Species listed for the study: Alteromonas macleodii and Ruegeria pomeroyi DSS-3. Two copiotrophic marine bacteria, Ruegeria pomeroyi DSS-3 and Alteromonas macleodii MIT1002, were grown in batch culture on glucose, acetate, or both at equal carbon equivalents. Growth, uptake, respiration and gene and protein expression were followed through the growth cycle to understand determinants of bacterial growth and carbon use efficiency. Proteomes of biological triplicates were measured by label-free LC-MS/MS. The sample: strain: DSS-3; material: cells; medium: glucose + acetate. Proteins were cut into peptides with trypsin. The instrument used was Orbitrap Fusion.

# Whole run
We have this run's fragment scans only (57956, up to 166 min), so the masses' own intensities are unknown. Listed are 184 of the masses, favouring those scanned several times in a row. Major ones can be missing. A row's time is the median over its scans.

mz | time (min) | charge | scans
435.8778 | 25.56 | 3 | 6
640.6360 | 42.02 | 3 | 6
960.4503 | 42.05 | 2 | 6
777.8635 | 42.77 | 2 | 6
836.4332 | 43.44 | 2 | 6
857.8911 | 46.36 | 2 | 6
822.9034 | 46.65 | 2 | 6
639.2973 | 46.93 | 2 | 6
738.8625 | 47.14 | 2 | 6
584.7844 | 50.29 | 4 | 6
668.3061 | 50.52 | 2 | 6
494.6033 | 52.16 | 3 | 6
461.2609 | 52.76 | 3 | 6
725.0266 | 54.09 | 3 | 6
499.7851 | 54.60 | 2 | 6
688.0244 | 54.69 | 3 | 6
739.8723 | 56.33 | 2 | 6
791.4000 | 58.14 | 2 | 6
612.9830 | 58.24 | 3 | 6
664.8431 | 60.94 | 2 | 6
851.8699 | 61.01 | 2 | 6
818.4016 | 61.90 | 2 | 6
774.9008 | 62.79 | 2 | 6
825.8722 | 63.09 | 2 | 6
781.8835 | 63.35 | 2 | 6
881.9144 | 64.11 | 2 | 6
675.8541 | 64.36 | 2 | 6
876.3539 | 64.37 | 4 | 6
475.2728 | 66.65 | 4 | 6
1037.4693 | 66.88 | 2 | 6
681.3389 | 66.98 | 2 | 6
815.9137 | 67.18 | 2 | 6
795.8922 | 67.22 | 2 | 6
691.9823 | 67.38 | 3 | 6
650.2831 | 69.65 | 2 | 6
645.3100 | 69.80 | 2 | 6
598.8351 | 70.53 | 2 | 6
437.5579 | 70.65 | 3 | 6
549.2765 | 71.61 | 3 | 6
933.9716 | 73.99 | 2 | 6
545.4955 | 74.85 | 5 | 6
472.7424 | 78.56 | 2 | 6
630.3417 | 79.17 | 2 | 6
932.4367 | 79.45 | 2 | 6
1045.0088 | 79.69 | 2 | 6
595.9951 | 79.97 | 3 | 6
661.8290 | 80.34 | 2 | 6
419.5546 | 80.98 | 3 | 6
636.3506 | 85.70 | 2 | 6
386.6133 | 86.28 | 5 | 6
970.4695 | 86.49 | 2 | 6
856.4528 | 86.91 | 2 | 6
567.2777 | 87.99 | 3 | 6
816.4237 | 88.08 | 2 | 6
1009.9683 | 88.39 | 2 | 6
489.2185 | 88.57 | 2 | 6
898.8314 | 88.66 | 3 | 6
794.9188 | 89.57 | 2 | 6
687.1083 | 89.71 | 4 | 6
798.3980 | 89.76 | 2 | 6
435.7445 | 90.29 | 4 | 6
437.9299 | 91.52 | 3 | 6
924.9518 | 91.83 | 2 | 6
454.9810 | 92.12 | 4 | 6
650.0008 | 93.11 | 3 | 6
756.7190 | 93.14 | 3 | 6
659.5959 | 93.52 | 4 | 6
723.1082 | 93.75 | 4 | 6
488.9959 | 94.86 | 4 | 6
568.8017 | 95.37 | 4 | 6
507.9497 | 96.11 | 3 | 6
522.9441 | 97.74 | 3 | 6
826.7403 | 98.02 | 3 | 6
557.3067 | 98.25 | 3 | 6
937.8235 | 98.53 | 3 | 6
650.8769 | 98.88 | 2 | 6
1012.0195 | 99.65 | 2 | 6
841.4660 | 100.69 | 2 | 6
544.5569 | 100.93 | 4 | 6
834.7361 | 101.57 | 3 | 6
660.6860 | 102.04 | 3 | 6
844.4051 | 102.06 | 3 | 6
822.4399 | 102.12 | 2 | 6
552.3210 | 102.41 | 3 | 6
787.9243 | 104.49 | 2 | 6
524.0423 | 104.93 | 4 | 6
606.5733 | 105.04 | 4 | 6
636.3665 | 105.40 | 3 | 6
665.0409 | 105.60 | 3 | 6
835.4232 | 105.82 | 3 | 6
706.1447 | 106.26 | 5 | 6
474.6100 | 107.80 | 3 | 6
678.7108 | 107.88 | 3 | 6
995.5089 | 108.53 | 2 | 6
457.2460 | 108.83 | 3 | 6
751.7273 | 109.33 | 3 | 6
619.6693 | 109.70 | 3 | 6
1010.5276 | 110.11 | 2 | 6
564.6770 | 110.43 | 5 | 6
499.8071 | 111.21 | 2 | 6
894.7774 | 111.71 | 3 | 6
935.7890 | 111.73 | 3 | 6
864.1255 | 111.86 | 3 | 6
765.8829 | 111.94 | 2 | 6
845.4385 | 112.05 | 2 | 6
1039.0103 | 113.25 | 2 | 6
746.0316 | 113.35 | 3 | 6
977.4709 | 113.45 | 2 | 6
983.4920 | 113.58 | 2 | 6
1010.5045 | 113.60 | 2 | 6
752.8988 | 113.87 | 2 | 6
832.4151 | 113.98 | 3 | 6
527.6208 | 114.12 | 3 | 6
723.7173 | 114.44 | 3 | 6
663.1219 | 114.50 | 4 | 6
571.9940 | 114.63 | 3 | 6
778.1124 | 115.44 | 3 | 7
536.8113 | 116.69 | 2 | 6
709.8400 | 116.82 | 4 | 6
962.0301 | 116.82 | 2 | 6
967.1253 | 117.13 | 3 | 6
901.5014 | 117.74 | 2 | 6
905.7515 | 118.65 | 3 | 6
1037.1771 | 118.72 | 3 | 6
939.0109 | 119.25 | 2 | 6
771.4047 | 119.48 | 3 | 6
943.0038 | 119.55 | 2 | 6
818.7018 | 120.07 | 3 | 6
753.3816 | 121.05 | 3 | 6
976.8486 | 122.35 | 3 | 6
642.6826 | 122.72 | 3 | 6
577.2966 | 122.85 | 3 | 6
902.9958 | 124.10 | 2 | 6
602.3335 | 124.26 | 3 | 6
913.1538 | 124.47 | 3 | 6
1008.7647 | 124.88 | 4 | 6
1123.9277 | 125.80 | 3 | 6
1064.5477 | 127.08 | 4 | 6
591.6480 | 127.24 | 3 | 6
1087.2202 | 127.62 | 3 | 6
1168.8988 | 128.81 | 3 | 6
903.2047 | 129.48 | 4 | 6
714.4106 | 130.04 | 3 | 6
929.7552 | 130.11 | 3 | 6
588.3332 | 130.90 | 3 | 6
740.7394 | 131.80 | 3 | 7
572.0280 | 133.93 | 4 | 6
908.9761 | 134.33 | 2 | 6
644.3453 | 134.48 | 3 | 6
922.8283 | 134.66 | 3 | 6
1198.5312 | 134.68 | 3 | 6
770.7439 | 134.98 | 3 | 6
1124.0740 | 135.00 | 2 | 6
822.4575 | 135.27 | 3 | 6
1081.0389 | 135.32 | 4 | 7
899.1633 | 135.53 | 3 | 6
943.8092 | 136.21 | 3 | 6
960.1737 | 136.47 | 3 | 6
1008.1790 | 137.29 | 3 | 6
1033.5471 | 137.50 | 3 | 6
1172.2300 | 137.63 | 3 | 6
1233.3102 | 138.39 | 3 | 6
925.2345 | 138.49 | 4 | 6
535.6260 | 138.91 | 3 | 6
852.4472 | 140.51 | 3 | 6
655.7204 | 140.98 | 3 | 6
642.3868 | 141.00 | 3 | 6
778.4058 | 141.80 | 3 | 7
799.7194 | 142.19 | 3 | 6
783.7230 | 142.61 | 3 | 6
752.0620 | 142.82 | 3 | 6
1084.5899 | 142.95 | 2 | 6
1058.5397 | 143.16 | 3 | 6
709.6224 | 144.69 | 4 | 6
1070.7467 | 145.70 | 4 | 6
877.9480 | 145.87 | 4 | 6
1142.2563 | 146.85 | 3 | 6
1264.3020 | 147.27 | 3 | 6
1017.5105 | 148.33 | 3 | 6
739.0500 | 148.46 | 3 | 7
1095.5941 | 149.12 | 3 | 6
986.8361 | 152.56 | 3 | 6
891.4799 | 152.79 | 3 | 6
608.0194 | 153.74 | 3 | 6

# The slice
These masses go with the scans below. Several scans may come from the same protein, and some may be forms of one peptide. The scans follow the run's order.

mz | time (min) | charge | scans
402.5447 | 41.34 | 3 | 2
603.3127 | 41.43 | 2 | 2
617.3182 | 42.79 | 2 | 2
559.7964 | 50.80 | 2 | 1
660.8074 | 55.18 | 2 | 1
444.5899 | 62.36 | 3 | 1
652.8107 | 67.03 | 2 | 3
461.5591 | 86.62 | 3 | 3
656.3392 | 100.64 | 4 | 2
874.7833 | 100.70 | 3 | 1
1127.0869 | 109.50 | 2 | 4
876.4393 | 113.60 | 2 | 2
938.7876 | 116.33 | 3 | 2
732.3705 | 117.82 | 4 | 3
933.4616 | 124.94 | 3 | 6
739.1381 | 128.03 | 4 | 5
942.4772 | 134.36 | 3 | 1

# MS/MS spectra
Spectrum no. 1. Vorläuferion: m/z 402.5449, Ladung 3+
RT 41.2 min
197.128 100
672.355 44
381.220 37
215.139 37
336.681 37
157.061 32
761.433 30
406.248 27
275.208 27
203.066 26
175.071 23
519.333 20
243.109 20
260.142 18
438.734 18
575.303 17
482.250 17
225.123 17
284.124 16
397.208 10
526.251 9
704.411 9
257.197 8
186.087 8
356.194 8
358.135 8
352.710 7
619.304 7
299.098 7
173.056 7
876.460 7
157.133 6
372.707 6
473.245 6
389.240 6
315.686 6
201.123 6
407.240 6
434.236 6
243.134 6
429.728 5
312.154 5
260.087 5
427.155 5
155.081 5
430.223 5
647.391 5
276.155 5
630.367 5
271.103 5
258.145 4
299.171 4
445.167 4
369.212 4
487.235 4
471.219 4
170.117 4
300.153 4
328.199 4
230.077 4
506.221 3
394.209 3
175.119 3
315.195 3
Annotation: 275.208 = y2 +KK; 406.248 = y3 +M; 519.333 = y4 +I; 647.391 = y5 +Q; 704.411 = y6 +G; 352.710 = y6++; 761.433 = y7 +G; 381.220 = y7++; 876.460 = y8 +D; 438.734 = y8++; 482.250 = y9++ +S; 243.134 = b2 +EL; 257.197 = y2-H2O; 630.367 = y5-NH3; 315.686 = y5-NH3++; 372.707 = y7-NH3++; 429.728 = y8-H2O++; 430.223 = y8-NH3++; 473.245 = y9-H2O++; 225.123 = b2-H2O; 312.154 = b3-H2O; 215.139 = a2; 230.077 = int DGG; 243.109 = int GGQ; 260.087 = int SDG; 299.171 = int GQI; 356.194 = int GGQI; 358.135 = int DGGQ
Putative IDs:
* ELSDGGQIMKK (99%)
Protein: C4-dicarboxylate transport transcriptional regulatory protein DctD (dctD-1, Q5LS76)

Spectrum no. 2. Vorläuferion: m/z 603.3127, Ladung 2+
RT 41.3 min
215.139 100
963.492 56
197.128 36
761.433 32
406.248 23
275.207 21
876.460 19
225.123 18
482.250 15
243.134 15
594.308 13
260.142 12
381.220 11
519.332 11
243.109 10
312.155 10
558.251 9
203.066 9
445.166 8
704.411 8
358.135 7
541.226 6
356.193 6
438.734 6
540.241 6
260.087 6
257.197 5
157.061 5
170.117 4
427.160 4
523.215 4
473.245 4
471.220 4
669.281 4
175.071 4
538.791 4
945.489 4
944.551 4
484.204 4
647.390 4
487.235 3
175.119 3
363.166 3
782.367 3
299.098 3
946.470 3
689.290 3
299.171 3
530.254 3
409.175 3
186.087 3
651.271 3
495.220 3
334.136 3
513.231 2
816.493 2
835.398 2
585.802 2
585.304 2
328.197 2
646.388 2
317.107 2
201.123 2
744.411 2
The same neutral mass as scan 1, in a different charge state and at about the same time. The peaks in common include scan 1's y4, y5, y6, y7, y7++, y8, y8++ and y9++.
Annotation: 275.207 = y2 +KK; 406.248 = y3 +M; 519.332 = y4 +I; 647.390 = y5 +Q; 704.411 = y6 +G; 761.433 = y7 +G; 381.220 = y7++; 876.460 = y8 +D; 438.734 = y8++; 963.492 = y9 +S; 482.250 = y9++; 538.791 = y10++ +L; 243.134 = b2 +EL; 257.197 = y2-H2O; 744.411 = y7-NH3; 945.489 = y9-H2O; 946.470 = y9-NH3; 473.245 = y9-H2O++; 225.123 = b2-H2O; 312.155 = b3-H2O; 484.204 = b5-H2O; 541.226 = b6-H2O; 669.281 = b7-H2O; 782.367 = b8-H2O; 215.139 = a2; 594.308 = precursor-H2O++; 175.071 = int SD-CO; 186.087 = int GQ; 201.123 = int LS; 203.066 = int SD; 243.109 = int GGQ; 260.087 = int SDG; 260.142 = int MK; 299.171 = int GQI; 317.107 = int SDGG; 356.193 = int GGQI; 358.135 = int DGGQ
Putative IDs:
* ELSDGGQIMKK (99%)
Protein: C4-dicarboxylate transport transcriptional regulatory protein DctD (dctD-1, Q5LS76)

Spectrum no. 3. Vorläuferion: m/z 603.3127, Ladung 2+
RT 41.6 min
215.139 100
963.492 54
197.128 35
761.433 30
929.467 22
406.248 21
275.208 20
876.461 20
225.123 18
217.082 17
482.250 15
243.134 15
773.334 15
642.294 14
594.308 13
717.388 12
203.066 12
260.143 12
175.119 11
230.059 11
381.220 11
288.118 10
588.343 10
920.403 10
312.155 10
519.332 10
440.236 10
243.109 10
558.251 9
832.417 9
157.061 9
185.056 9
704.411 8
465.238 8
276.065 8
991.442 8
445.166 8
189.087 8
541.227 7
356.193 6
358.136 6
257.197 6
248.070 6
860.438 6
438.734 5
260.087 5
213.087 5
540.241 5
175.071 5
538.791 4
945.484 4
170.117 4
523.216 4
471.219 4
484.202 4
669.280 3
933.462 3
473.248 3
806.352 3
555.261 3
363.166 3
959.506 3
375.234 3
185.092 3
The same precursor as scan 2 and at about the same time. Shared peaks include that scan's y6, y7, y7++, y8, y8++, y9, y9++ and y10++.
Annotation: 275.208 = y2 +KK; 406.248 = y3 +M; 519.332 = y4 +I; 704.411 = y6 +GQ; 761.433 = y7 +G; 381.220 = y7++; 876.461 = y8 +D; 438.734 = y8++; 963.492 = y9 +S; 482.250 = y9++; 538.791 = y10++ +L; 243.134 = b2 +EL; 257.197 = y2-H2O; 945.484 = y9-H2O; 473.248 = y9-H2O++; 225.123 = b2-H2O; 312.155 = b3-H2O; 484.202 = b5-H2O; 541.227 = b6-H2O; 669.280 = b7-H2O; 215.139 = a2; 594.308 = precursor-H2O++; 175.071 = int SD-CO; 185.056 = int SD-H2O; 203.066 = int SD; 243.109 = int GGQ; 260.087 = int SDG; 260.143 = int MK; 356.193 = int GGQI; 358.136 = int DGGQ
Putative IDs:
* ELSDGGQIMKK (99%)
Protein: C4-dicarboxylate transport transcriptional regulatory protein DctD (dctD-1, Q5LS76)

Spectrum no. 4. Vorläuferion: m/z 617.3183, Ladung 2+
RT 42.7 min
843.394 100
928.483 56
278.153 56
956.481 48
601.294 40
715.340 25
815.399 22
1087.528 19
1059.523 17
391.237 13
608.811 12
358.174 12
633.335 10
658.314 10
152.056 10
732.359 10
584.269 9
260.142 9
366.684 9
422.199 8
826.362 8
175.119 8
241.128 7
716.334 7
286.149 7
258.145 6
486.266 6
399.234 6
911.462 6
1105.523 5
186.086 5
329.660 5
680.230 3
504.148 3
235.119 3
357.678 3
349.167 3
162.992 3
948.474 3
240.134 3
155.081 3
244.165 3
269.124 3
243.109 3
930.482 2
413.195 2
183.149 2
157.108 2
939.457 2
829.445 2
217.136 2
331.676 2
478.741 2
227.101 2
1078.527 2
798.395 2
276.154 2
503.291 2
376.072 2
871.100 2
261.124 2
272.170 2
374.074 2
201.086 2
Annotation: 278.153 = y2 +MK; 391.237 = y3 +I; 633.335 = y6 +GGQ; 948.474 = y9 +LSD; 286.149 = b2 +RE; 399.234 = b3 +L; 486.266 = b4 +S; 601.294 = b5 +D; 658.314 = b6 +G; 329.660 = b6++; 715.340 = b7 +G; 358.174 = b7++; 843.394 = b8 +Q; 422.199 = b8++; 956.481 = b9 +I; 478.741 = b9++; 1087.528 = b10 +M; 260.142 = y2-H2O; 261.124 = y2-NH3; 930.482 = y9-H2O; 1059.523 = y10-H2O; 269.124 = b2-NH3; 584.269 = b5-NH3; 349.167 = b7-H2O++; 826.362 = b8-NH3; 413.195 = b8-H2O++; 939.457 = b9-NH3; 815.399 = a8; 928.483 = a9; 608.811 = precursor-NH3++; 186.086 = int GQ; 243.109 = int GGQ
Putative IDs:
* RELSDGGQIMK (99%)
Protein: C4-dicarboxylate transport transcriptional regulatory protein DctD (dctD-1, Q5LS76)

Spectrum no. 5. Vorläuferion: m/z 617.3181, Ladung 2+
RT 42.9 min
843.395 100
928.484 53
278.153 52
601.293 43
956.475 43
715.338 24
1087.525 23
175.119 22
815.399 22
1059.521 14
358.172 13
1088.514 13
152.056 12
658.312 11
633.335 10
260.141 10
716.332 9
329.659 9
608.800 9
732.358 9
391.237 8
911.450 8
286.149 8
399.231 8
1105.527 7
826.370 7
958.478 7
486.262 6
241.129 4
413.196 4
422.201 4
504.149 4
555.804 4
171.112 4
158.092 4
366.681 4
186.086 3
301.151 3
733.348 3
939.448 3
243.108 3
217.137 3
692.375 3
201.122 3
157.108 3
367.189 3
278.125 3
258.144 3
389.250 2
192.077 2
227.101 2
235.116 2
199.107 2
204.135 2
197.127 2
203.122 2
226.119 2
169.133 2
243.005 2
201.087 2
Same precursor as scan 4 and at about the same time. Shared peaks include that scan's b7++, b8, b8++, b9, b10, y2, y3 and y6.
Annotation: 278.153 = y2 +MK; 391.237 = y3 +I; 633.335 = y6 +GGQ; 286.149 = b2 +RE; 399.231 = b3 +L; 486.262 = b4 +S; 601.293 = b5 +D; 301.151 = b5++; 658.312 = b6 +G; 329.659 = b6++; 715.338 = b7 +G; 358.172 = b7++; 843.395 = b8 +Q; 422.201 = b8++; 956.475 = b9 +I; 1087.525 = b10 +M; 260.141 = y2-H2O; 1059.521 = y10-H2O; 826.370 = b8-NH3; 413.196 = b8-H2O++; 939.448 = b9-NH3; 815.399 = a8; 928.484 = a9; 608.800 = precursor-NH3++; 158.092 = int GQ-CO; 186.086 = int GQ; 201.122 = int LS; 243.108 = int GGQ
Putative IDs:
* RELSDGGQIMK (99%)
Protein: C4-dicarboxylate transport transcriptional regulatory protein DctD (dctD-1, Q5LS76)

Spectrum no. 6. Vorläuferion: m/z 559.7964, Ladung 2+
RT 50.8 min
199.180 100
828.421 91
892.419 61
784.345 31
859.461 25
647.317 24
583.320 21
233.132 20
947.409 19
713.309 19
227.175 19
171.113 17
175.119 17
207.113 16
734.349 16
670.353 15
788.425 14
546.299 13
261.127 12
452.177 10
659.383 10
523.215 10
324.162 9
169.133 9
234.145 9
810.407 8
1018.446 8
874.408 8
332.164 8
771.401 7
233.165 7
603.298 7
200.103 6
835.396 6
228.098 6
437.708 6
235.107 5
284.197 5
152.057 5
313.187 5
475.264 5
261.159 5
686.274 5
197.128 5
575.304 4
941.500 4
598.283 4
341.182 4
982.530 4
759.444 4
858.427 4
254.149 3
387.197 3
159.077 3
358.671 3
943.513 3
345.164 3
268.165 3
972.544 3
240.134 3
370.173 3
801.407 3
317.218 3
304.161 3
Annotation: 175.119 = y1 +R; 304.161 = y2 +E; 647.317 = y5 +PVM(+15.99); 324.162 = y5++; 734.349 = y6 +S; 835.396 = y7 +T; 892.419 = y8 +G; 227.175 = b2 +LI; 284.197 = b3 +G; 387.197 = y3-CH4SO; 583.320 = y5-CH4SO; 670.353 = y6-CH4SO; 358.671 = y6-H2O++; 771.401 = y7-CH4SO; 828.421 = y8-CH4SO; 874.408 = y8-H2O; 437.708 = y8-H2O++; 941.500 = y9-CH4SO; 199.180 = a2
Putative IDs:
* LIGTSPVM(+15.99)ER (99%)
Protein: C4-dicarboxylate transport transcriptional regulatory protein DctD (dctD-1, Q5LS76)

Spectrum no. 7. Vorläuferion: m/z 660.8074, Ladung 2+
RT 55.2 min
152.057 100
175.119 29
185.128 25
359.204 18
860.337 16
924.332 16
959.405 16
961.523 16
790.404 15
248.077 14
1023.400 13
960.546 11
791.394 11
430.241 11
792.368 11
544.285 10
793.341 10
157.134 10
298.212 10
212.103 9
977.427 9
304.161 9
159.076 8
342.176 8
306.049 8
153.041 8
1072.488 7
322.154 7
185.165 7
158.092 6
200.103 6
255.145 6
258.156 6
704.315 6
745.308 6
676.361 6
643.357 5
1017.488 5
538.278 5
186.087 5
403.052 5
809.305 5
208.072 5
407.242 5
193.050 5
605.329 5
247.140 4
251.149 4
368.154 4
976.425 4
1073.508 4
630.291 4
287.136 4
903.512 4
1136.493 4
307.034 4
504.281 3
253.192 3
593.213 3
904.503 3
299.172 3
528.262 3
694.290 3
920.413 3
Annotation: 175.119 = y1 +R; 322.154 = y2 +M(+15.99); 694.290 = y5 +EQD; 809.305 = y6 +D; 924.332 = y7 +D; 1023.400 = y8 +V; 1136.493 = y9 +I; 185.128 = b2 +IA; 298.212 = b3 +I; 158.092 = y1-NH3; 258.156 = y2-CH4SO; 745.308 = y6-CH4SO; 860.337 = y7-CH4SO; 959.405 = y8-CH4SO; 1072.488 = y9-CH4SO; 157.134 = a2
Putative IDs:
* IAIVDDEQDM(+15.99)R (99%)
Protein: C4-dicarboxylate transport transcriptional regulatory protein DctD (dctD-1, Q5LS76)
Apparently also in the isolation window: ASAQGINATTLDR (2+), giving 159.076 = b2; 504.281 = y4; 605.329 = y5; 676.361 = y6; 790.404 = y7

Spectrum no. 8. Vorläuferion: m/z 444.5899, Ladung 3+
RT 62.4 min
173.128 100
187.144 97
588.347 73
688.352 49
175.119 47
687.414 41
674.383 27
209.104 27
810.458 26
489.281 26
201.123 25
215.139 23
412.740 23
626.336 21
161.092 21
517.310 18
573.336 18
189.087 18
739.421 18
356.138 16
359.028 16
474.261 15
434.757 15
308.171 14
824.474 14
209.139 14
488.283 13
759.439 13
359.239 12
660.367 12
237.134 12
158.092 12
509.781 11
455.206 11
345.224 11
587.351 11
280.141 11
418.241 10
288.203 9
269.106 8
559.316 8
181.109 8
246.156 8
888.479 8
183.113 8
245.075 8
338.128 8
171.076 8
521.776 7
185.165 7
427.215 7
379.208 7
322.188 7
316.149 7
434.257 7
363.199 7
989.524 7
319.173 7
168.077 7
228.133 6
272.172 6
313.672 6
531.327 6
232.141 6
Annotation: 175.119 = y1 +R; 319.173 = y3 +GS; 418.241 = y4 +V; 489.281 = y5 +A; 626.336 = y6 +H; 313.672 = y6++; 739.421 = y7 +L; 810.458 = y8 +A; 474.261 = y9++ +H; 509.781 = y10++ +A; 559.316 = y11++ +V; 215.139 = b2 +TL; 158.092 = y1-NH3; 187.144 = a2; 228.133 = int AVG; 280.141 = int AHA; 308.171 = int VAH; 322.188 = int HAL; 379.208 = int VAHA
Putative IDs:
* TLVAHALHAVGSR (99%)
Protein: C4-dicarboxylate transport transcriptional regulatory protein DctD (dctD-1, Q5LS76)

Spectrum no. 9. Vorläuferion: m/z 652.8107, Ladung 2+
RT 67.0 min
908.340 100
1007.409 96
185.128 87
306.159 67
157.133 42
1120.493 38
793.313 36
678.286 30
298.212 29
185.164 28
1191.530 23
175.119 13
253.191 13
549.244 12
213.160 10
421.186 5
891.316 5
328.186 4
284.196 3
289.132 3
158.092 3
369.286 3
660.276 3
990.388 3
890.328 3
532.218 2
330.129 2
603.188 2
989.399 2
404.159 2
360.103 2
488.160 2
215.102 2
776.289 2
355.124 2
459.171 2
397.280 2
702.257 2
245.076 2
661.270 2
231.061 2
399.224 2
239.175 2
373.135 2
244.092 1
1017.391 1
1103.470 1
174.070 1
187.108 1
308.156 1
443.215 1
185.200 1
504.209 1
Relative to scan 7, this peptide measures about 15.99 Da lighter. Recurring here: scan 7's b2, b3 and y1. Shifted by that mass: that scan's y2 to 306.159, y5 to 678.286, y6 to 793.313, y7 to 908.340, y8 to 1007.409.
Annotation: 175.119 = y1 +R; 306.159 = y2 +M; 421.186 = y3 +D; 549.244 = y4 +Q; 678.286 = y5 +E; 793.313 = y6 +D; 908.340 = y7 +D; 1007.409 = y8 +V; 504.209 = y8++; 1120.493 = y9 +I; 1191.530 = y10 +A; 185.128 = b2 +IA; 298.212 = b3 +I; 397.280 = b4 +V; 158.092 = y1-NH3; 289.132 = y2-NH3; 404.159 = y3-NH3; 532.218 = y4-NH3; 660.276 = y5-H2O; 776.289 = y6-NH3; 890.328 = y7-H2O; 891.316 = y7-NH3; 989.399 = y8-H2O; 990.388 = y8-NH3; 1103.470 = y9-NH3; 157.133 = a2; 369.286 = a4; 185.164 = int IV-CO; 187.108 = int VD-CO; 213.160 = int IV; 215.102 = int VD; 231.061 = int DD; 244.092 = int QD; 245.076 = int DE; 284.196 = int AIV; 328.186 = int IVD; 330.129 = int VDD; 355.124 = int DEQ-H2O; 360.103 = int DDE; 373.135 = int DEQ; 399.224 = int AIVD; 443.215 = int IVDD; 459.171 = int VDDE; 488.160 = int DDEQ
Putative IDs:
* IAIVDDEQDMR (99%)
Protein: C4-dicarboxylate transport transcriptional regulatory protein DctD (dctD-1, Q5LS76)

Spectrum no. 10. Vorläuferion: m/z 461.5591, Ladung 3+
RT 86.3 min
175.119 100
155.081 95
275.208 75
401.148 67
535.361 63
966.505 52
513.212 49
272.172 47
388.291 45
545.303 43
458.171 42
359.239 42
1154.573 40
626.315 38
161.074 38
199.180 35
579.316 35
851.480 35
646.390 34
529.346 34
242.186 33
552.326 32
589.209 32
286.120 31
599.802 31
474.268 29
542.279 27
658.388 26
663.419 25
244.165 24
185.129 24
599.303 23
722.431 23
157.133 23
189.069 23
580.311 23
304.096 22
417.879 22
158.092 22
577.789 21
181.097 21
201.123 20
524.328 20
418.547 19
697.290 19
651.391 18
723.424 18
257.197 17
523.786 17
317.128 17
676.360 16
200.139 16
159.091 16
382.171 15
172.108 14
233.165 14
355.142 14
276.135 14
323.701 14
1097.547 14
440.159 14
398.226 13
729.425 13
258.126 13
Annotation: 275.208 = y2 +KK; 388.291 = y3 +L; 535.361 = y4 +F; 663.419 = y5 +Q; 851.480 = y7 +GM; 966.505 = y8 +D; 1097.547 = y9 +M; 1154.573 = y10 +G; 577.789 = y10++; 626.315 = y11++ +P; 417.879 = y11+++; 286.120 = b3 +MPG; 589.209 = b6 +MDG; 257.197 = y2-H2O; 646.390 = y5-NH3; 323.701 = y5-NH3++; 258.126 = a3; 304.096 = int GMD; 317.128 = int GMQ; 401.148 = int PGMD; 458.171 = int PGMDG
Putative IDs:
* MPGMDGMQFLKK (99%)
Protein: C4-dicarboxylate transport transcriptional regulatory protein DctD (dctD-1, Q5LS76)

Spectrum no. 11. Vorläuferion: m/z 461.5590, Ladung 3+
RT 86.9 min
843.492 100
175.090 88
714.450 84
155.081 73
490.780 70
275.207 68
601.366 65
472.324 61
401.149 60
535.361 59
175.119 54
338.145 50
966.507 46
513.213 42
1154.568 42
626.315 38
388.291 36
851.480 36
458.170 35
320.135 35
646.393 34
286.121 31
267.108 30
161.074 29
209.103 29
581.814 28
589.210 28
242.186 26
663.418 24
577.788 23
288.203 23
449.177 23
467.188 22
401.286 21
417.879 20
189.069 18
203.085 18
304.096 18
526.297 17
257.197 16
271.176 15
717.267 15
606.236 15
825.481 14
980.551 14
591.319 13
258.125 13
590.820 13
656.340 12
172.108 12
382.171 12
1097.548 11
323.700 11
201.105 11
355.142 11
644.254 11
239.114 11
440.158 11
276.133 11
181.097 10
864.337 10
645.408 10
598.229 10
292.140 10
Same precursor as scan 10. Recurring here: scan 10's y5, y7, y8, y9, y10, y10++, y11++ and y11+++.
Annotation: 275.207 = y2 +KK; 388.291 = y3 +L; 535.361 = y4 +F; 663.418 = y5 +Q; 851.480 = y7 +GM; 966.507 = y8 +D; 1097.548 = y9 +M; 1154.568 = y10 +G; 577.788 = y10++; 626.315 = y11++ +P; 417.879 = y11+++; 286.121 = b3 +MPG; 589.210 = b6 +MDG; 257.197 = y2-H2O; 646.393 = y5-NH3; 323.700 = y5-NH3++; 201.105 = a2; 258.125 = a3; 304.096 = int GMD; 401.149 = int PGMD; 458.170 = int PGMDG
Putative IDs:
* MPGMDGMQFLKK (99%)
Protein: C4-dicarboxylate transport transcriptional regulatory protein DctD (dctD-1, Q5LS76)
Apparently also in the isolation window: AMEAHEIEALIR (3+), giving 175.119 = y1; 203.085 = b2; 288.203 = y2; 401.286 = y3; 472.324 = y4; 601.366 = y5; 714.450 = y6; 843.492 = y7; 980.551 = y8

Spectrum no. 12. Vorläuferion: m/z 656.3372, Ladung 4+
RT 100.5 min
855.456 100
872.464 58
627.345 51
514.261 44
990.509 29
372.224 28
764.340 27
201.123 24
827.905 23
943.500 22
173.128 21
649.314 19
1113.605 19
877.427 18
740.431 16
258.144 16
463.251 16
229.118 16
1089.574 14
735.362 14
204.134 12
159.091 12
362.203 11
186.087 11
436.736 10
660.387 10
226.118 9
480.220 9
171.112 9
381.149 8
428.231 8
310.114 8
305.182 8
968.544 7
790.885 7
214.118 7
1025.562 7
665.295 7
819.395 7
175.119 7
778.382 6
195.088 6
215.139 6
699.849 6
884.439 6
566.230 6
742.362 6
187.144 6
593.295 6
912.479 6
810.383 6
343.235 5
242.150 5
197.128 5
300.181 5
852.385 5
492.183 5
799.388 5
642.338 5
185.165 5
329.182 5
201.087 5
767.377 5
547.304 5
Annotation: 204.134 = y2 +GK; 305.182 = y3 +T; 362.203 = y4 +G; 463.251 = y5 +T; 649.314 = y7 +GE; 764.340 = y8 +D; 877.427 = y9 +I; 990.509 = y10 +L; 1089.574 = y11 +V; 642.338 = y13++ +GH; 699.849 = y14++ +D; 735.362 = y15++ +A; 799.388 = y16++ +Q; 827.905 = y17++ +G; 884.439 = y18++ +L; 514.261 = b4; 627.345 = b5 +I; 740.431 = b6 +L; 855.456 = b7 +D; 428.231 = b7++; 968.544 = b8 +L; 1025.562 = b9 +G; 767.377 = b14++; 790.885 = y16-NH3++; 819.395 = y17-NH3++; 171.112 = int LG; 186.087 = int GQ; 195.088 = int GH; 201.123 = int DI-CO; 229.118 = int DI; 310.114 = int DGH; 381.149 = int ADGH
Putative IDs:
* LREDILDLGQADGHVLIDGETGTGK (99%)
Protein: C4-dicarboxylate transport transcriptional regulatory protein DctD (dctD-1, Q5LS76)

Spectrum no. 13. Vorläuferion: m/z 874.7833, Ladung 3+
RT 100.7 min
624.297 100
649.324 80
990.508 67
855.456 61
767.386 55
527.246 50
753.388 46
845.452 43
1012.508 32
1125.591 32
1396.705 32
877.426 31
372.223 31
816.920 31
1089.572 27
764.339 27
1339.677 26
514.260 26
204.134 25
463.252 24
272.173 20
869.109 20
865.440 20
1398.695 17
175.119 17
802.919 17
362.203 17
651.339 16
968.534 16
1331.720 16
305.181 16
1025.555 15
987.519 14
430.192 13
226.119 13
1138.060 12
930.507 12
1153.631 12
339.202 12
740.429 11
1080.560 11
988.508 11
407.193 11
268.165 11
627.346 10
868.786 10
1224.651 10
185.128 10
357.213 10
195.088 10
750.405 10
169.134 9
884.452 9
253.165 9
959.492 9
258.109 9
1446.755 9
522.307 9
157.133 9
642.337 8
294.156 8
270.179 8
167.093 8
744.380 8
The same neutral mass as scan 12, at another charge and at about the same time. Recurring here: scan 12's y5, y7, y8, y9, y10, y11, y13++ and y18++.
Annotation: 204.134 = y2 +GK; 305.181 = y3 +T; 362.203 = y4 +G; 463.252 = y5 +T; 649.324 = y7 +GE; 764.339 = y8 +D; 877.426 = y9 +I; 990.508 = y10 +L; 1089.572 = y11 +V; 642.337 = y13++ +GH; 1398.695 = y14 +D; 884.452 = y18++; 514.260 = b4; 627.346 = b5 +I; 740.429 = b6 +L; 855.456 = b7 +D; 968.534 = b8 +L; 1025.555 = b9 +G; 1153.631 = b10 +Q; 1224.651 = b11 +A; 1339.677 = b12 +D; 1396.705 = b13 +G; 767.386 = b14++ +H; 816.920 = b15++ +V; 987.519 = b18++ +LID; 1080.560 = b20++ +GE; 253.165 = b2-NH3; 868.786 = precursor-H2O+++; 869.109 = precursor-NH3+++; 167.093 = int GH-CO; 195.088 = int GH; 294.156 = int GHV
Putative IDs:
* LREDILDLGQADGHVLIDGETGTGK (99%)
Protein: C4-dicarboxylate transport transcriptional regulatory protein DctD (dctD-1, Q5LS76)
Apparently also in the isolation window: ISALHEVDFLPPPDAQ (2+), giving 430.192 = y4; 527.246 = y5; 624.297 = y6; 865.440 = b8; 1012.508 = b9; 1125.591 = b10

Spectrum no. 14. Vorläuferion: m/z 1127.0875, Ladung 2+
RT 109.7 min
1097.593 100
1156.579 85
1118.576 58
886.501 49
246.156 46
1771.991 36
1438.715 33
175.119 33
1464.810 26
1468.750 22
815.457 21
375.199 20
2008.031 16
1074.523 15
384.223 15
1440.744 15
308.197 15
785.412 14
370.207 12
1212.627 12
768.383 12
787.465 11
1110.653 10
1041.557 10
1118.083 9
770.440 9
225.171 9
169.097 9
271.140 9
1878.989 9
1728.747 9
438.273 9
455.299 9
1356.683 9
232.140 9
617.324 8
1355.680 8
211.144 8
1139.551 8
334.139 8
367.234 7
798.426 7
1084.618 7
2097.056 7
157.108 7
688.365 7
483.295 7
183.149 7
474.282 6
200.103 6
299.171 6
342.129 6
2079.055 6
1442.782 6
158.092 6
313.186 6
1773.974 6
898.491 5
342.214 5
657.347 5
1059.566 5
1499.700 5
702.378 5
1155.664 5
Annotation: 175.119 = y1 +R; 246.156 = y2 +A; 375.199 = y3 +E; 617.324 = y5 +IE; 688.365 = y6 +A; 785.412 = y7 +P; 898.491 = y8 +L; 1097.593 = y10 +AQ; 1212.627 = y11 +D; 1438.715 = y13 +PE; 2097.056 = y19; 474.282 = b4; 702.378 = b6 +PM; 815.457 = b7 +I; 1041.557 = b9 +PE; 1156.579 = b10 +D; 1355.680 = b12 +AQ; 1468.750 = b13 +L; 1878.989 = b17; 2008.031 = b18 +E; 2079.055 = b19 +A; 157.108 = y1-H2O; 158.092 = y1-NH3; 768.383 = y7-NH3; 798.426 = b7-NH3; 1139.551 = b10-NH3; 787.465 = a7; 1118.083 = precursor-H2O++; 1118.576 = precursor-NH3++; 169.097 = int PA; 183.149 = int IP-CO; 200.103 = int AQ; 211.144 = int IP; 313.186 = int AQL; 342.129 = int PED; 1356.683 = b12 iso1
Putative IDs:
* RLFGPMIPEDAQLPAIEEAR (99%)
Protein: C4-dicarboxylate transport transcriptional regulatory protein DctD (dctD-1, Q5LS76)

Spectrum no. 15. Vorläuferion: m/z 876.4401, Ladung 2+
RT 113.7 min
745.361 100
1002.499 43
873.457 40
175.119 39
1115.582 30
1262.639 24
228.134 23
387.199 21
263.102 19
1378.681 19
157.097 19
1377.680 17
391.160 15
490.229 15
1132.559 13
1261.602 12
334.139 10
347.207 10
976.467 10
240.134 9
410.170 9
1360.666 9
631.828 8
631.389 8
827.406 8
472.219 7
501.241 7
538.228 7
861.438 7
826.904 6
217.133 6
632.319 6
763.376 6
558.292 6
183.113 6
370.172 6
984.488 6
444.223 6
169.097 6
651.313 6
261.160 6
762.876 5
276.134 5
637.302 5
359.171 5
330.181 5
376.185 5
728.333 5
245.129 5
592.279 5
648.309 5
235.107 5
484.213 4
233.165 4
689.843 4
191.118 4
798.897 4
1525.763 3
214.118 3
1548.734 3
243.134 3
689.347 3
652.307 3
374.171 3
Annotation: 175.119 = y1 +R; 387.199 = y3 +PD; 501.241 = y4 +N; 648.309 = y5 +F; 745.361 = y6 +P; 873.457 = y7 +K; 1002.499 = y8 +E; 1115.582 = y9 +L; 558.292 = y9++; 1262.639 = y10 +F; 631.828 = y10++; 1377.680 = y11 +D; 689.347 = y11++; 762.876 = y12++ +F; 826.904 = y14++ +GA; 157.097 = b2 +VG; 228.134 = b3 +A; 490.229 = b5 +FD; 637.302 = b6 +F; 370.172 = y3-NH3; 484.213 = y4-NH3; 728.333 = y6-NH3; 984.488 = y8-H2O; 472.219 = b5-H2O; 217.133 = int PF-CO; 233.165 = int FL-CO; 235.107 = int FD-CO; 243.134 = int LE; 245.129 = int PF; 261.160 = int FL; 263.102 = int FD; 276.134 = int GAF; 334.139 = int AFD; 359.171 = int PFN; 376.185 = int DFL; 391.160 = int GAFD; 410.170 = int FDF; 689.843 = y11++ iso1; 763.376 = y12++ iso1; 827.406 = y14++ iso1; 1378.681 = y11 iso1
Putative IDs:
* VGAFDFLEKPFNPDR (99%)
Protein: C4-dicarboxylate transport transcriptional regulatory protein DctD (dctD-1, Q5LS76)
Apparently also in the isolation window: VNDGPFEGFDGMVEGVDDDSQKLR (3+), giving 214.118 = b2; 631.389 = y5; 861.438 = y7; 976.467 = y8; 1132.559 = y10; 1261.602 = y11; 1360.666 = y12; 1548.734 = y14

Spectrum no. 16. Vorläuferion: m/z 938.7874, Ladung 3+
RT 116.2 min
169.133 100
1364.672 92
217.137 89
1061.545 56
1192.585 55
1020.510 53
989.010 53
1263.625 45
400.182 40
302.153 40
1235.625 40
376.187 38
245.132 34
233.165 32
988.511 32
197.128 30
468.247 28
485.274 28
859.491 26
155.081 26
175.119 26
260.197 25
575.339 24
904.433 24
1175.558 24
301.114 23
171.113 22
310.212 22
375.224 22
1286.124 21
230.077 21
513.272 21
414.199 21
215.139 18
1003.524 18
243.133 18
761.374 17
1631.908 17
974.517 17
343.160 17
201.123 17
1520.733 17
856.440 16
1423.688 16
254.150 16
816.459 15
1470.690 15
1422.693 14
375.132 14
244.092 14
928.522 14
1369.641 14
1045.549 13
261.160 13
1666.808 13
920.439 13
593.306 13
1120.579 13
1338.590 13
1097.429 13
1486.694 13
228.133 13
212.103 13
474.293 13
Annotation: 175.119 = y1 +R; 904.433 = y8; 1003.524 = y9 +V; 1175.558 = y11 +GD; 1369.641 = y13 +GH; 1470.690 = y14 +T; 1020.510 = y19++; 1120.579 = y21++ +SL; 245.132 = b2 +LM; 302.153 = b3 +G; 1666.808 = y16-CH4SO; 988.511 = y19-CH4SO++; 217.137 = a2; 244.092 = int GAD; 310.212 = int LPV; 375.132 = int MGAD; 989.010 = y19-CH4SO++ iso1
Putative IDs:
* LMGADSSLPVIM(+15.99)ITGHGDVPMAVEAMR (90%)
Protein: C4-dicarboxylate transport transcriptional regulatory protein DctD (dctD-1, Q5LS76)

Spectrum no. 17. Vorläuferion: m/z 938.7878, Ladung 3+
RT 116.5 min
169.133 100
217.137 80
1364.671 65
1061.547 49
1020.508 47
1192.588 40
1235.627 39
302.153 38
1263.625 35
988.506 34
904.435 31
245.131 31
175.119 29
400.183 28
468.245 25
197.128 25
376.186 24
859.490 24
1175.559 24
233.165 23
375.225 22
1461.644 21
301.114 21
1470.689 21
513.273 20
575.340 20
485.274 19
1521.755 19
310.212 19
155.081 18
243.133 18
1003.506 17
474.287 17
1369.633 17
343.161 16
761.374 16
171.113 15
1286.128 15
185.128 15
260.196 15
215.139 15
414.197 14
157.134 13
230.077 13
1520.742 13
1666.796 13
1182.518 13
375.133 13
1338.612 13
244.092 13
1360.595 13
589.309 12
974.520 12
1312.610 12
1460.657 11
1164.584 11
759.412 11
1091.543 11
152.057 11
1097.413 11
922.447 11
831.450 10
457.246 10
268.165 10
The same precursor as scan 16 and at about the same time. The peaks in common include that scan's b3, y1, y8, y9, y11, y13, y14 and y19++.
Annotation: 175.119 = y1 +R; 904.435 = y8; 1003.506 = y9 +V; 1175.559 = y11 +GD; 1312.610 = y12 +H; 1369.633 = y13 +G; 1470.689 = y14 +T; 922.447 = y17++ +IM(+15.99)I; 1020.508 = y19++ +PV; 245.131 = b2 +LM; 302.153 = b3 +G; 1666.796 = y16-CH4SO; 988.506 = y19-CH4SO++; 217.137 = a2; 244.092 = int GAD; 310.212 = int LPV; 375.133 = int MGAD; 457.246 = int PVIM(+15.99)
Putative IDs:
* LMGADSSLPVIM(+15.99)ITGHGDVPMAVEAMR (90%)
Protein: C4-dicarboxylate transport transcriptional regulatory protein DctD (dctD-1, Q5LS76)

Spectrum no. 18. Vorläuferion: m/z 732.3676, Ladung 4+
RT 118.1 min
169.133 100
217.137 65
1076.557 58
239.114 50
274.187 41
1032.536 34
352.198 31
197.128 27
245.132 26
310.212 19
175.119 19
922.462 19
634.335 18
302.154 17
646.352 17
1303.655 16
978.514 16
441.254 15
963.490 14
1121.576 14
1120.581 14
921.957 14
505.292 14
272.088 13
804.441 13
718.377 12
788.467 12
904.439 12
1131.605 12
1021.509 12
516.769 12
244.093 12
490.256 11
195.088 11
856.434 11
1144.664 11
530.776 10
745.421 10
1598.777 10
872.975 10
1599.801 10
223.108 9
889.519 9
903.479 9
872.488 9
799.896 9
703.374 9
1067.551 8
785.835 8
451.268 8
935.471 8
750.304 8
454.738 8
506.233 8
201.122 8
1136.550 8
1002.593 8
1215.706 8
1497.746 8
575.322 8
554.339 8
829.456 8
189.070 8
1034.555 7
Annotation: none
Putative IDs: unknown

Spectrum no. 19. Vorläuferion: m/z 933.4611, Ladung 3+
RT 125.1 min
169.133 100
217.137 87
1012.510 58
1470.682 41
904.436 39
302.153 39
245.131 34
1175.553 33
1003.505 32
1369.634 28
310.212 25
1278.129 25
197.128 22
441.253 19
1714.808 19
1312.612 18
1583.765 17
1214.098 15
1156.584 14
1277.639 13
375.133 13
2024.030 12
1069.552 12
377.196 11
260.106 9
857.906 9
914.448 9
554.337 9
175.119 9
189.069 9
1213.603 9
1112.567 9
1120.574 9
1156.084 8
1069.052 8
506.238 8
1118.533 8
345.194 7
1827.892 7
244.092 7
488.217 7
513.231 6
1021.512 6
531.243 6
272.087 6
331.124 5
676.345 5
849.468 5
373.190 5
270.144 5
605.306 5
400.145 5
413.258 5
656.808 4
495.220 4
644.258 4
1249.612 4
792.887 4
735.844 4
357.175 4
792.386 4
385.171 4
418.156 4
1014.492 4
Against scan 16, this peptide measures about 15.98 Da lighter. Shared peaks include that scan's b2, b3, y1, y8, y9, y11, y13 and y14. Moved by the same mass, divided by the ion's charge: scan 16's y19++ to 1012.510, y21++ to 1112.567.
Annotation: 175.119 = y1 +R; 377.196 = y3 +AM; 506.238 = y4 +E; 605.306 = y5 +V; 676.345 = y6 +A; 904.436 = y8 +PM; 1003.505 = y9 +V; 1118.533 = y10 +D; 1175.553 = y11 +G; 1312.612 = y12 +H; 656.808 = y12++; 1369.634 = y13 +G; 1470.682 = y14 +T; 735.844 = y14++; 1583.765 = y15 +I; 792.386 = y15++; 1714.808 = y16 +M; 857.906 = y16++; 1827.892 = y17 +I; 914.448 = y17++; 1012.510 = y19++ +PV; 1069.052 = y20++ +L; 1112.567 = y21++ +S; 1156.084 = y22++ +S; 1213.603 = y23++ +D; 245.131 = b2 +LM; 302.153 = b3 +G; 373.190 = b4 +A; 488.217 = b5 +D; 217.137 = a2; 345.194 = a4; 169.133 = int PV-CO; 189.069 = int MG; 197.128 = int PV; 244.092 = int GAD; 260.106 = int MGA; 310.212 = int LPV; 331.124 = int GADS; 375.133 = int MGAD; 441.253 = int PVIM; 554.337 = int PVIMI; 792.887 = y15++ iso1; 1069.552 = y20++ iso1; 1156.584 = y22++ iso1; 1214.098 = y23++ iso1
Putative IDs:
* LMGADSSLPVIMITGHGDVPMAVEAMR (99%)
Protein: C4-dicarboxylate transport transcriptional regulatory protein DctD (dctD-1, Q5LS76)

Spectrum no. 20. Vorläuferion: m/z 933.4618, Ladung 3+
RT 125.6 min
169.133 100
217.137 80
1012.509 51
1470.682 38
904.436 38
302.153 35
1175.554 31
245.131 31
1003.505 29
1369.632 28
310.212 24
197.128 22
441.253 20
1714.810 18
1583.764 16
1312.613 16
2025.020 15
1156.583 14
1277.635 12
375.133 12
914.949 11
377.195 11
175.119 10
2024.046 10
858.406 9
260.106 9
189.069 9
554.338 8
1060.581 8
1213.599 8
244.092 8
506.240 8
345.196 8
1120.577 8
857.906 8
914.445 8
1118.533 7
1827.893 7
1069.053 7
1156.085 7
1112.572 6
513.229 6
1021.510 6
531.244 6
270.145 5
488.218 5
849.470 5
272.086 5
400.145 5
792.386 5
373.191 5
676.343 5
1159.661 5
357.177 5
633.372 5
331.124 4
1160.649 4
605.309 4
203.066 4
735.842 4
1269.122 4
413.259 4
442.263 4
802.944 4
Same precursor as scan 19. The peaks in common include scan 19's y16++, y17, y17++, y19++, y20++, y21++, y22++ and y23++.
Annotation: 175.119 = y1 +R; 377.195 = y3 +AM; 506.240 = y4 +E; 605.309 = y5 +V; 676.343 = y6 +A; 904.436 = y8 +PM; 1003.505 = y9 +V; 1118.533 = y10 +D; 1175.554 = y11 +G; 1312.613 = y12 +H; 1369.632 = y13 +G; 1470.682 = y14 +T; 735.842 = y14++; 1583.764 = y15 +I; 792.386 = y15++; 1714.810 = y16 +M; 857.906 = y16++; 1827.893 = y17 +I; 914.445 = y17++; 1012.509 = y19++ +PV; 1069.053 = y20++ +L; 1112.572 = y21++ +S; 1156.085 = y22++ +S; 1213.599 = y23++ +D; 1277.635 = y25++ +GA; 245.131 = b2 +LM; 302.153 = b3 +G; 373.191 = b4 +A; 488.218 = b5 +D; 1269.122 = y25-NH3++; 217.137 = a2; 345.196 = a4; 169.133 = int PV-CO; 189.069 = int MG; 197.128 = int PV; 203.066 = int DS; 244.092 = int GAD; 260.106 = int MGA; 310.212 = int LPV; 331.124 = int GADS; 375.133 = int MGAD; 441.253 = int PVIM; 554.338 = int PVIMI; 858.406 = y16++ iso1; 914.949 = y17++ iso1; 1156.583 = y22++ iso1
Putative IDs:
* LMGADSSLPVIMITGHGDVPMAVEAMR (99%)
Protein: C4-dicarboxylate transport transcriptional regulatory protein DctD (dctD-1, Q5LS76)

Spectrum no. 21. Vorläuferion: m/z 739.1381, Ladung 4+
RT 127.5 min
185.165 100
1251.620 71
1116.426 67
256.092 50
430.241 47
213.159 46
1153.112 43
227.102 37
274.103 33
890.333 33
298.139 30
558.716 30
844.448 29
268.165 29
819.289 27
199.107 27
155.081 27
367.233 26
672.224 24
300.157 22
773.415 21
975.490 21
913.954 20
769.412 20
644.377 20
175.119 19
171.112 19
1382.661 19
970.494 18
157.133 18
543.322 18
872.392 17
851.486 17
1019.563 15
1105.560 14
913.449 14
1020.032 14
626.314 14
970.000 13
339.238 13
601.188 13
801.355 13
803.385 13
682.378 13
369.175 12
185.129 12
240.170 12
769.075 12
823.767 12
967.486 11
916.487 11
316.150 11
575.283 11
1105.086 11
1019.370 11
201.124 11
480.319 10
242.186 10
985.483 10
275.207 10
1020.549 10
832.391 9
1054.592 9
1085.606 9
Compared with scan 10, this peptide measures about 1570.87 Da heavier. Recurring here: that scan's y2, y7 and y11++.
Annotation: 275.207 = y2 +KK; 851.486 = y7; 1251.620 = y11; 626.314 = y11++; 1382.661 = y12 +M; 913.449 = y16++; 970.000 = y17++ +I; 1153.112 = y21++; 769.075 = y21+++; 213.159 = b2 +VL; 803.385 = b8; 916.487 = b9 +I; 185.165 = a2; 242.186 = a3; 256.092 = int GSE-H2O; 268.165 = int PGI; 274.103 = int GSE; 298.139 = int ISD-H2O; 316.150 = int ISD; 367.233 = int PGIV; 480.319 = int PGIVI; 769.412 = y21+++ iso1; 913.954 = y16++ iso1; 970.494 = y17++ iso1
Putative IDs:
* VLGSEYPGIVISDIKMPGMDGMQFLKK (90%)
Protein: C4-dicarboxylate transport transcriptional regulatory protein DctD (dctD-1, Q5LS76)

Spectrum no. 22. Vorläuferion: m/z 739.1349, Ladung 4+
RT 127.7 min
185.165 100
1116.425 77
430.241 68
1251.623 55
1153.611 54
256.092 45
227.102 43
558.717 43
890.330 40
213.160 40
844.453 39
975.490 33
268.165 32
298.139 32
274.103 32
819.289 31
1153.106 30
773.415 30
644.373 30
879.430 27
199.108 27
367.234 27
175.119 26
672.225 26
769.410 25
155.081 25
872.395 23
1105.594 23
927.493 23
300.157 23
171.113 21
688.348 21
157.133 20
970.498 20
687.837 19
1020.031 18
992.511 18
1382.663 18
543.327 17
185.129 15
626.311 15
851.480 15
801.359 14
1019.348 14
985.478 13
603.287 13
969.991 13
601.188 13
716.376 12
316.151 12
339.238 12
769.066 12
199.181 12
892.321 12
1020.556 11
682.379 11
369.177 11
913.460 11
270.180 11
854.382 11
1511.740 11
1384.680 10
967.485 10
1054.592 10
Same precursor as scan 21 and at about the same time. Shared peaks include that scan's y7, y11, y11++, y12, y16++, y17++, y21++ and y21+++.
Annotation: 851.480 = y7; 1251.623 = y11; 626.311 = y11++; 1382.663 = y12 +M; 913.460 = y16++; 969.991 = y17++ +I; 1153.106 = y21++; 769.066 = y21+++; 213.160 = b2 +VL; 270.180 = b3 +G; 185.165 = a2; 970.498 = y17++ iso1; 1153.611 = y21++ iso1
Putative IDs:
* VLGSEYPGIVISDIKMPGMDGMQFLKK (90%)
Protein: C4-dicarboxylate transport transcriptional regulatory protein DctD (dctD-1, Q5LS76)

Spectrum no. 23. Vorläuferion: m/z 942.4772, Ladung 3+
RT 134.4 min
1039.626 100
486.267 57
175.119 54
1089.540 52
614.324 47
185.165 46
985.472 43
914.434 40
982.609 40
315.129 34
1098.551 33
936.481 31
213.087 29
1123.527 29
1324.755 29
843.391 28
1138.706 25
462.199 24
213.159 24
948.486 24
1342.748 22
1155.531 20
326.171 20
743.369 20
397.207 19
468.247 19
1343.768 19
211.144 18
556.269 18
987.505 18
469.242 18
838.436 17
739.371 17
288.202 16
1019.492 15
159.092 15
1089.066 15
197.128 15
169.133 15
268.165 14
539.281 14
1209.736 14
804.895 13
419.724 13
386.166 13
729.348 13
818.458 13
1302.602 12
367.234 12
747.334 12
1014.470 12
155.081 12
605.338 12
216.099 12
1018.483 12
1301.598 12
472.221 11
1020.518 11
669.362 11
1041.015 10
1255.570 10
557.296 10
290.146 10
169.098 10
Annotation: 175.119 = y1 +R; 290.146 = y2 +D; 486.267 = y4 +PV; 557.296 = y5 +A; 614.324 = y6 +G; 729.348 = y7 +D; 843.391 = y8 +N; 914.434 = y9 +A; 985.472 = y10 +A; 1098.551 = y11 +L; 386.166 = b5; 556.269 = b7 +AV; 669.362 = b8 +L; 1018.483 = b11 +DYA; 1089.540 = b12 +A; 1301.598 = b14 +PD; 468.247 = y4-H2O; 469.242 = y4-NH3; 936.481 = precursor-NH3+++; 268.165 = int APV; 315.129 = int AGAD; 326.171 = int PDL; 397.207 = int APDL; 539.281 = int PDLAAA; 1019.492 = b11 iso1; 1302.602 = b14 iso1
Putative IDs:
* AAGADAVLDYAAPDLAAAVLAANDGAPVDR isolated at M+1 (90%)
Protein: Oxidoreductase, zinc-binding dehydrogenase family (SPO0616, Q5LVS9)

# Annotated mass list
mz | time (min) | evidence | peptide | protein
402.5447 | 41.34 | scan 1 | ELSDGGQIMKK | dctD-1
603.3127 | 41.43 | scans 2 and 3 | ELSDGGQIMKK | dctD-1
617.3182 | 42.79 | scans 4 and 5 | RELSDGGQIMK | dctD-1
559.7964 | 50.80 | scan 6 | LIGTSPVM(+15.99)ER | dctD-1
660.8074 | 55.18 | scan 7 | IAIVDDEQDM(+15.99)R | dctD-1
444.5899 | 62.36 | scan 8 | TLVAHALHAVGSR | dctD-1
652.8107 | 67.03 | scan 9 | IAIVDDEQDMR | dctD-1
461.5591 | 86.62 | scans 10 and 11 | MPGMDGMQFLKK | dctD-1
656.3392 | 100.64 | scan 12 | LREDILDLGQADGHVLIDGETGTGK | dctD-1
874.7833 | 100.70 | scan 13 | LREDILDLGQADGHVLIDGETGTGK | dctD-1
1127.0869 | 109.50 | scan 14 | RLFGPMIPEDAQLPAIEEAR | dctD-1
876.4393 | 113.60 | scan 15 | VGAFDFLEKPFNPDR | dctD-1
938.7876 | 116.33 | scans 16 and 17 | LMGADSSLPVIM(+15.99)ITGHGDVPMAVEAMR | dctD-1
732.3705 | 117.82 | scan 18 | unlabelled | -
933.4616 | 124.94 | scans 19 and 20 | LMGADSSLPVIMITGHGDVPMAVEAMR | dctD-1
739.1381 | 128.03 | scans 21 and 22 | VLGSEYPGIVISDIKMPGMDGMQFLKK | dctD-1
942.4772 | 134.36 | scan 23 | AAGADAVLDYAAPDLAAAVLAANDGAPVDR isolated at M+1 | Oxidoreductase, zinc-binding dehydrogenase family (Q5LVS9)

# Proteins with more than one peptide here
- Scans 1, 2, 3, 4, 5, 6, 7, 8, 9, 10, 11, 12, 13, 14, 15, 16, 17, 19, 20, 21 and 22: 11 peptides of C4-dicarboxylate transport transcriptional regulatory protein DctD (dctD-1, Q5LS76). These scans cover residues 7-17, 43-111, 134-193 and 214-233 of its 444 residues.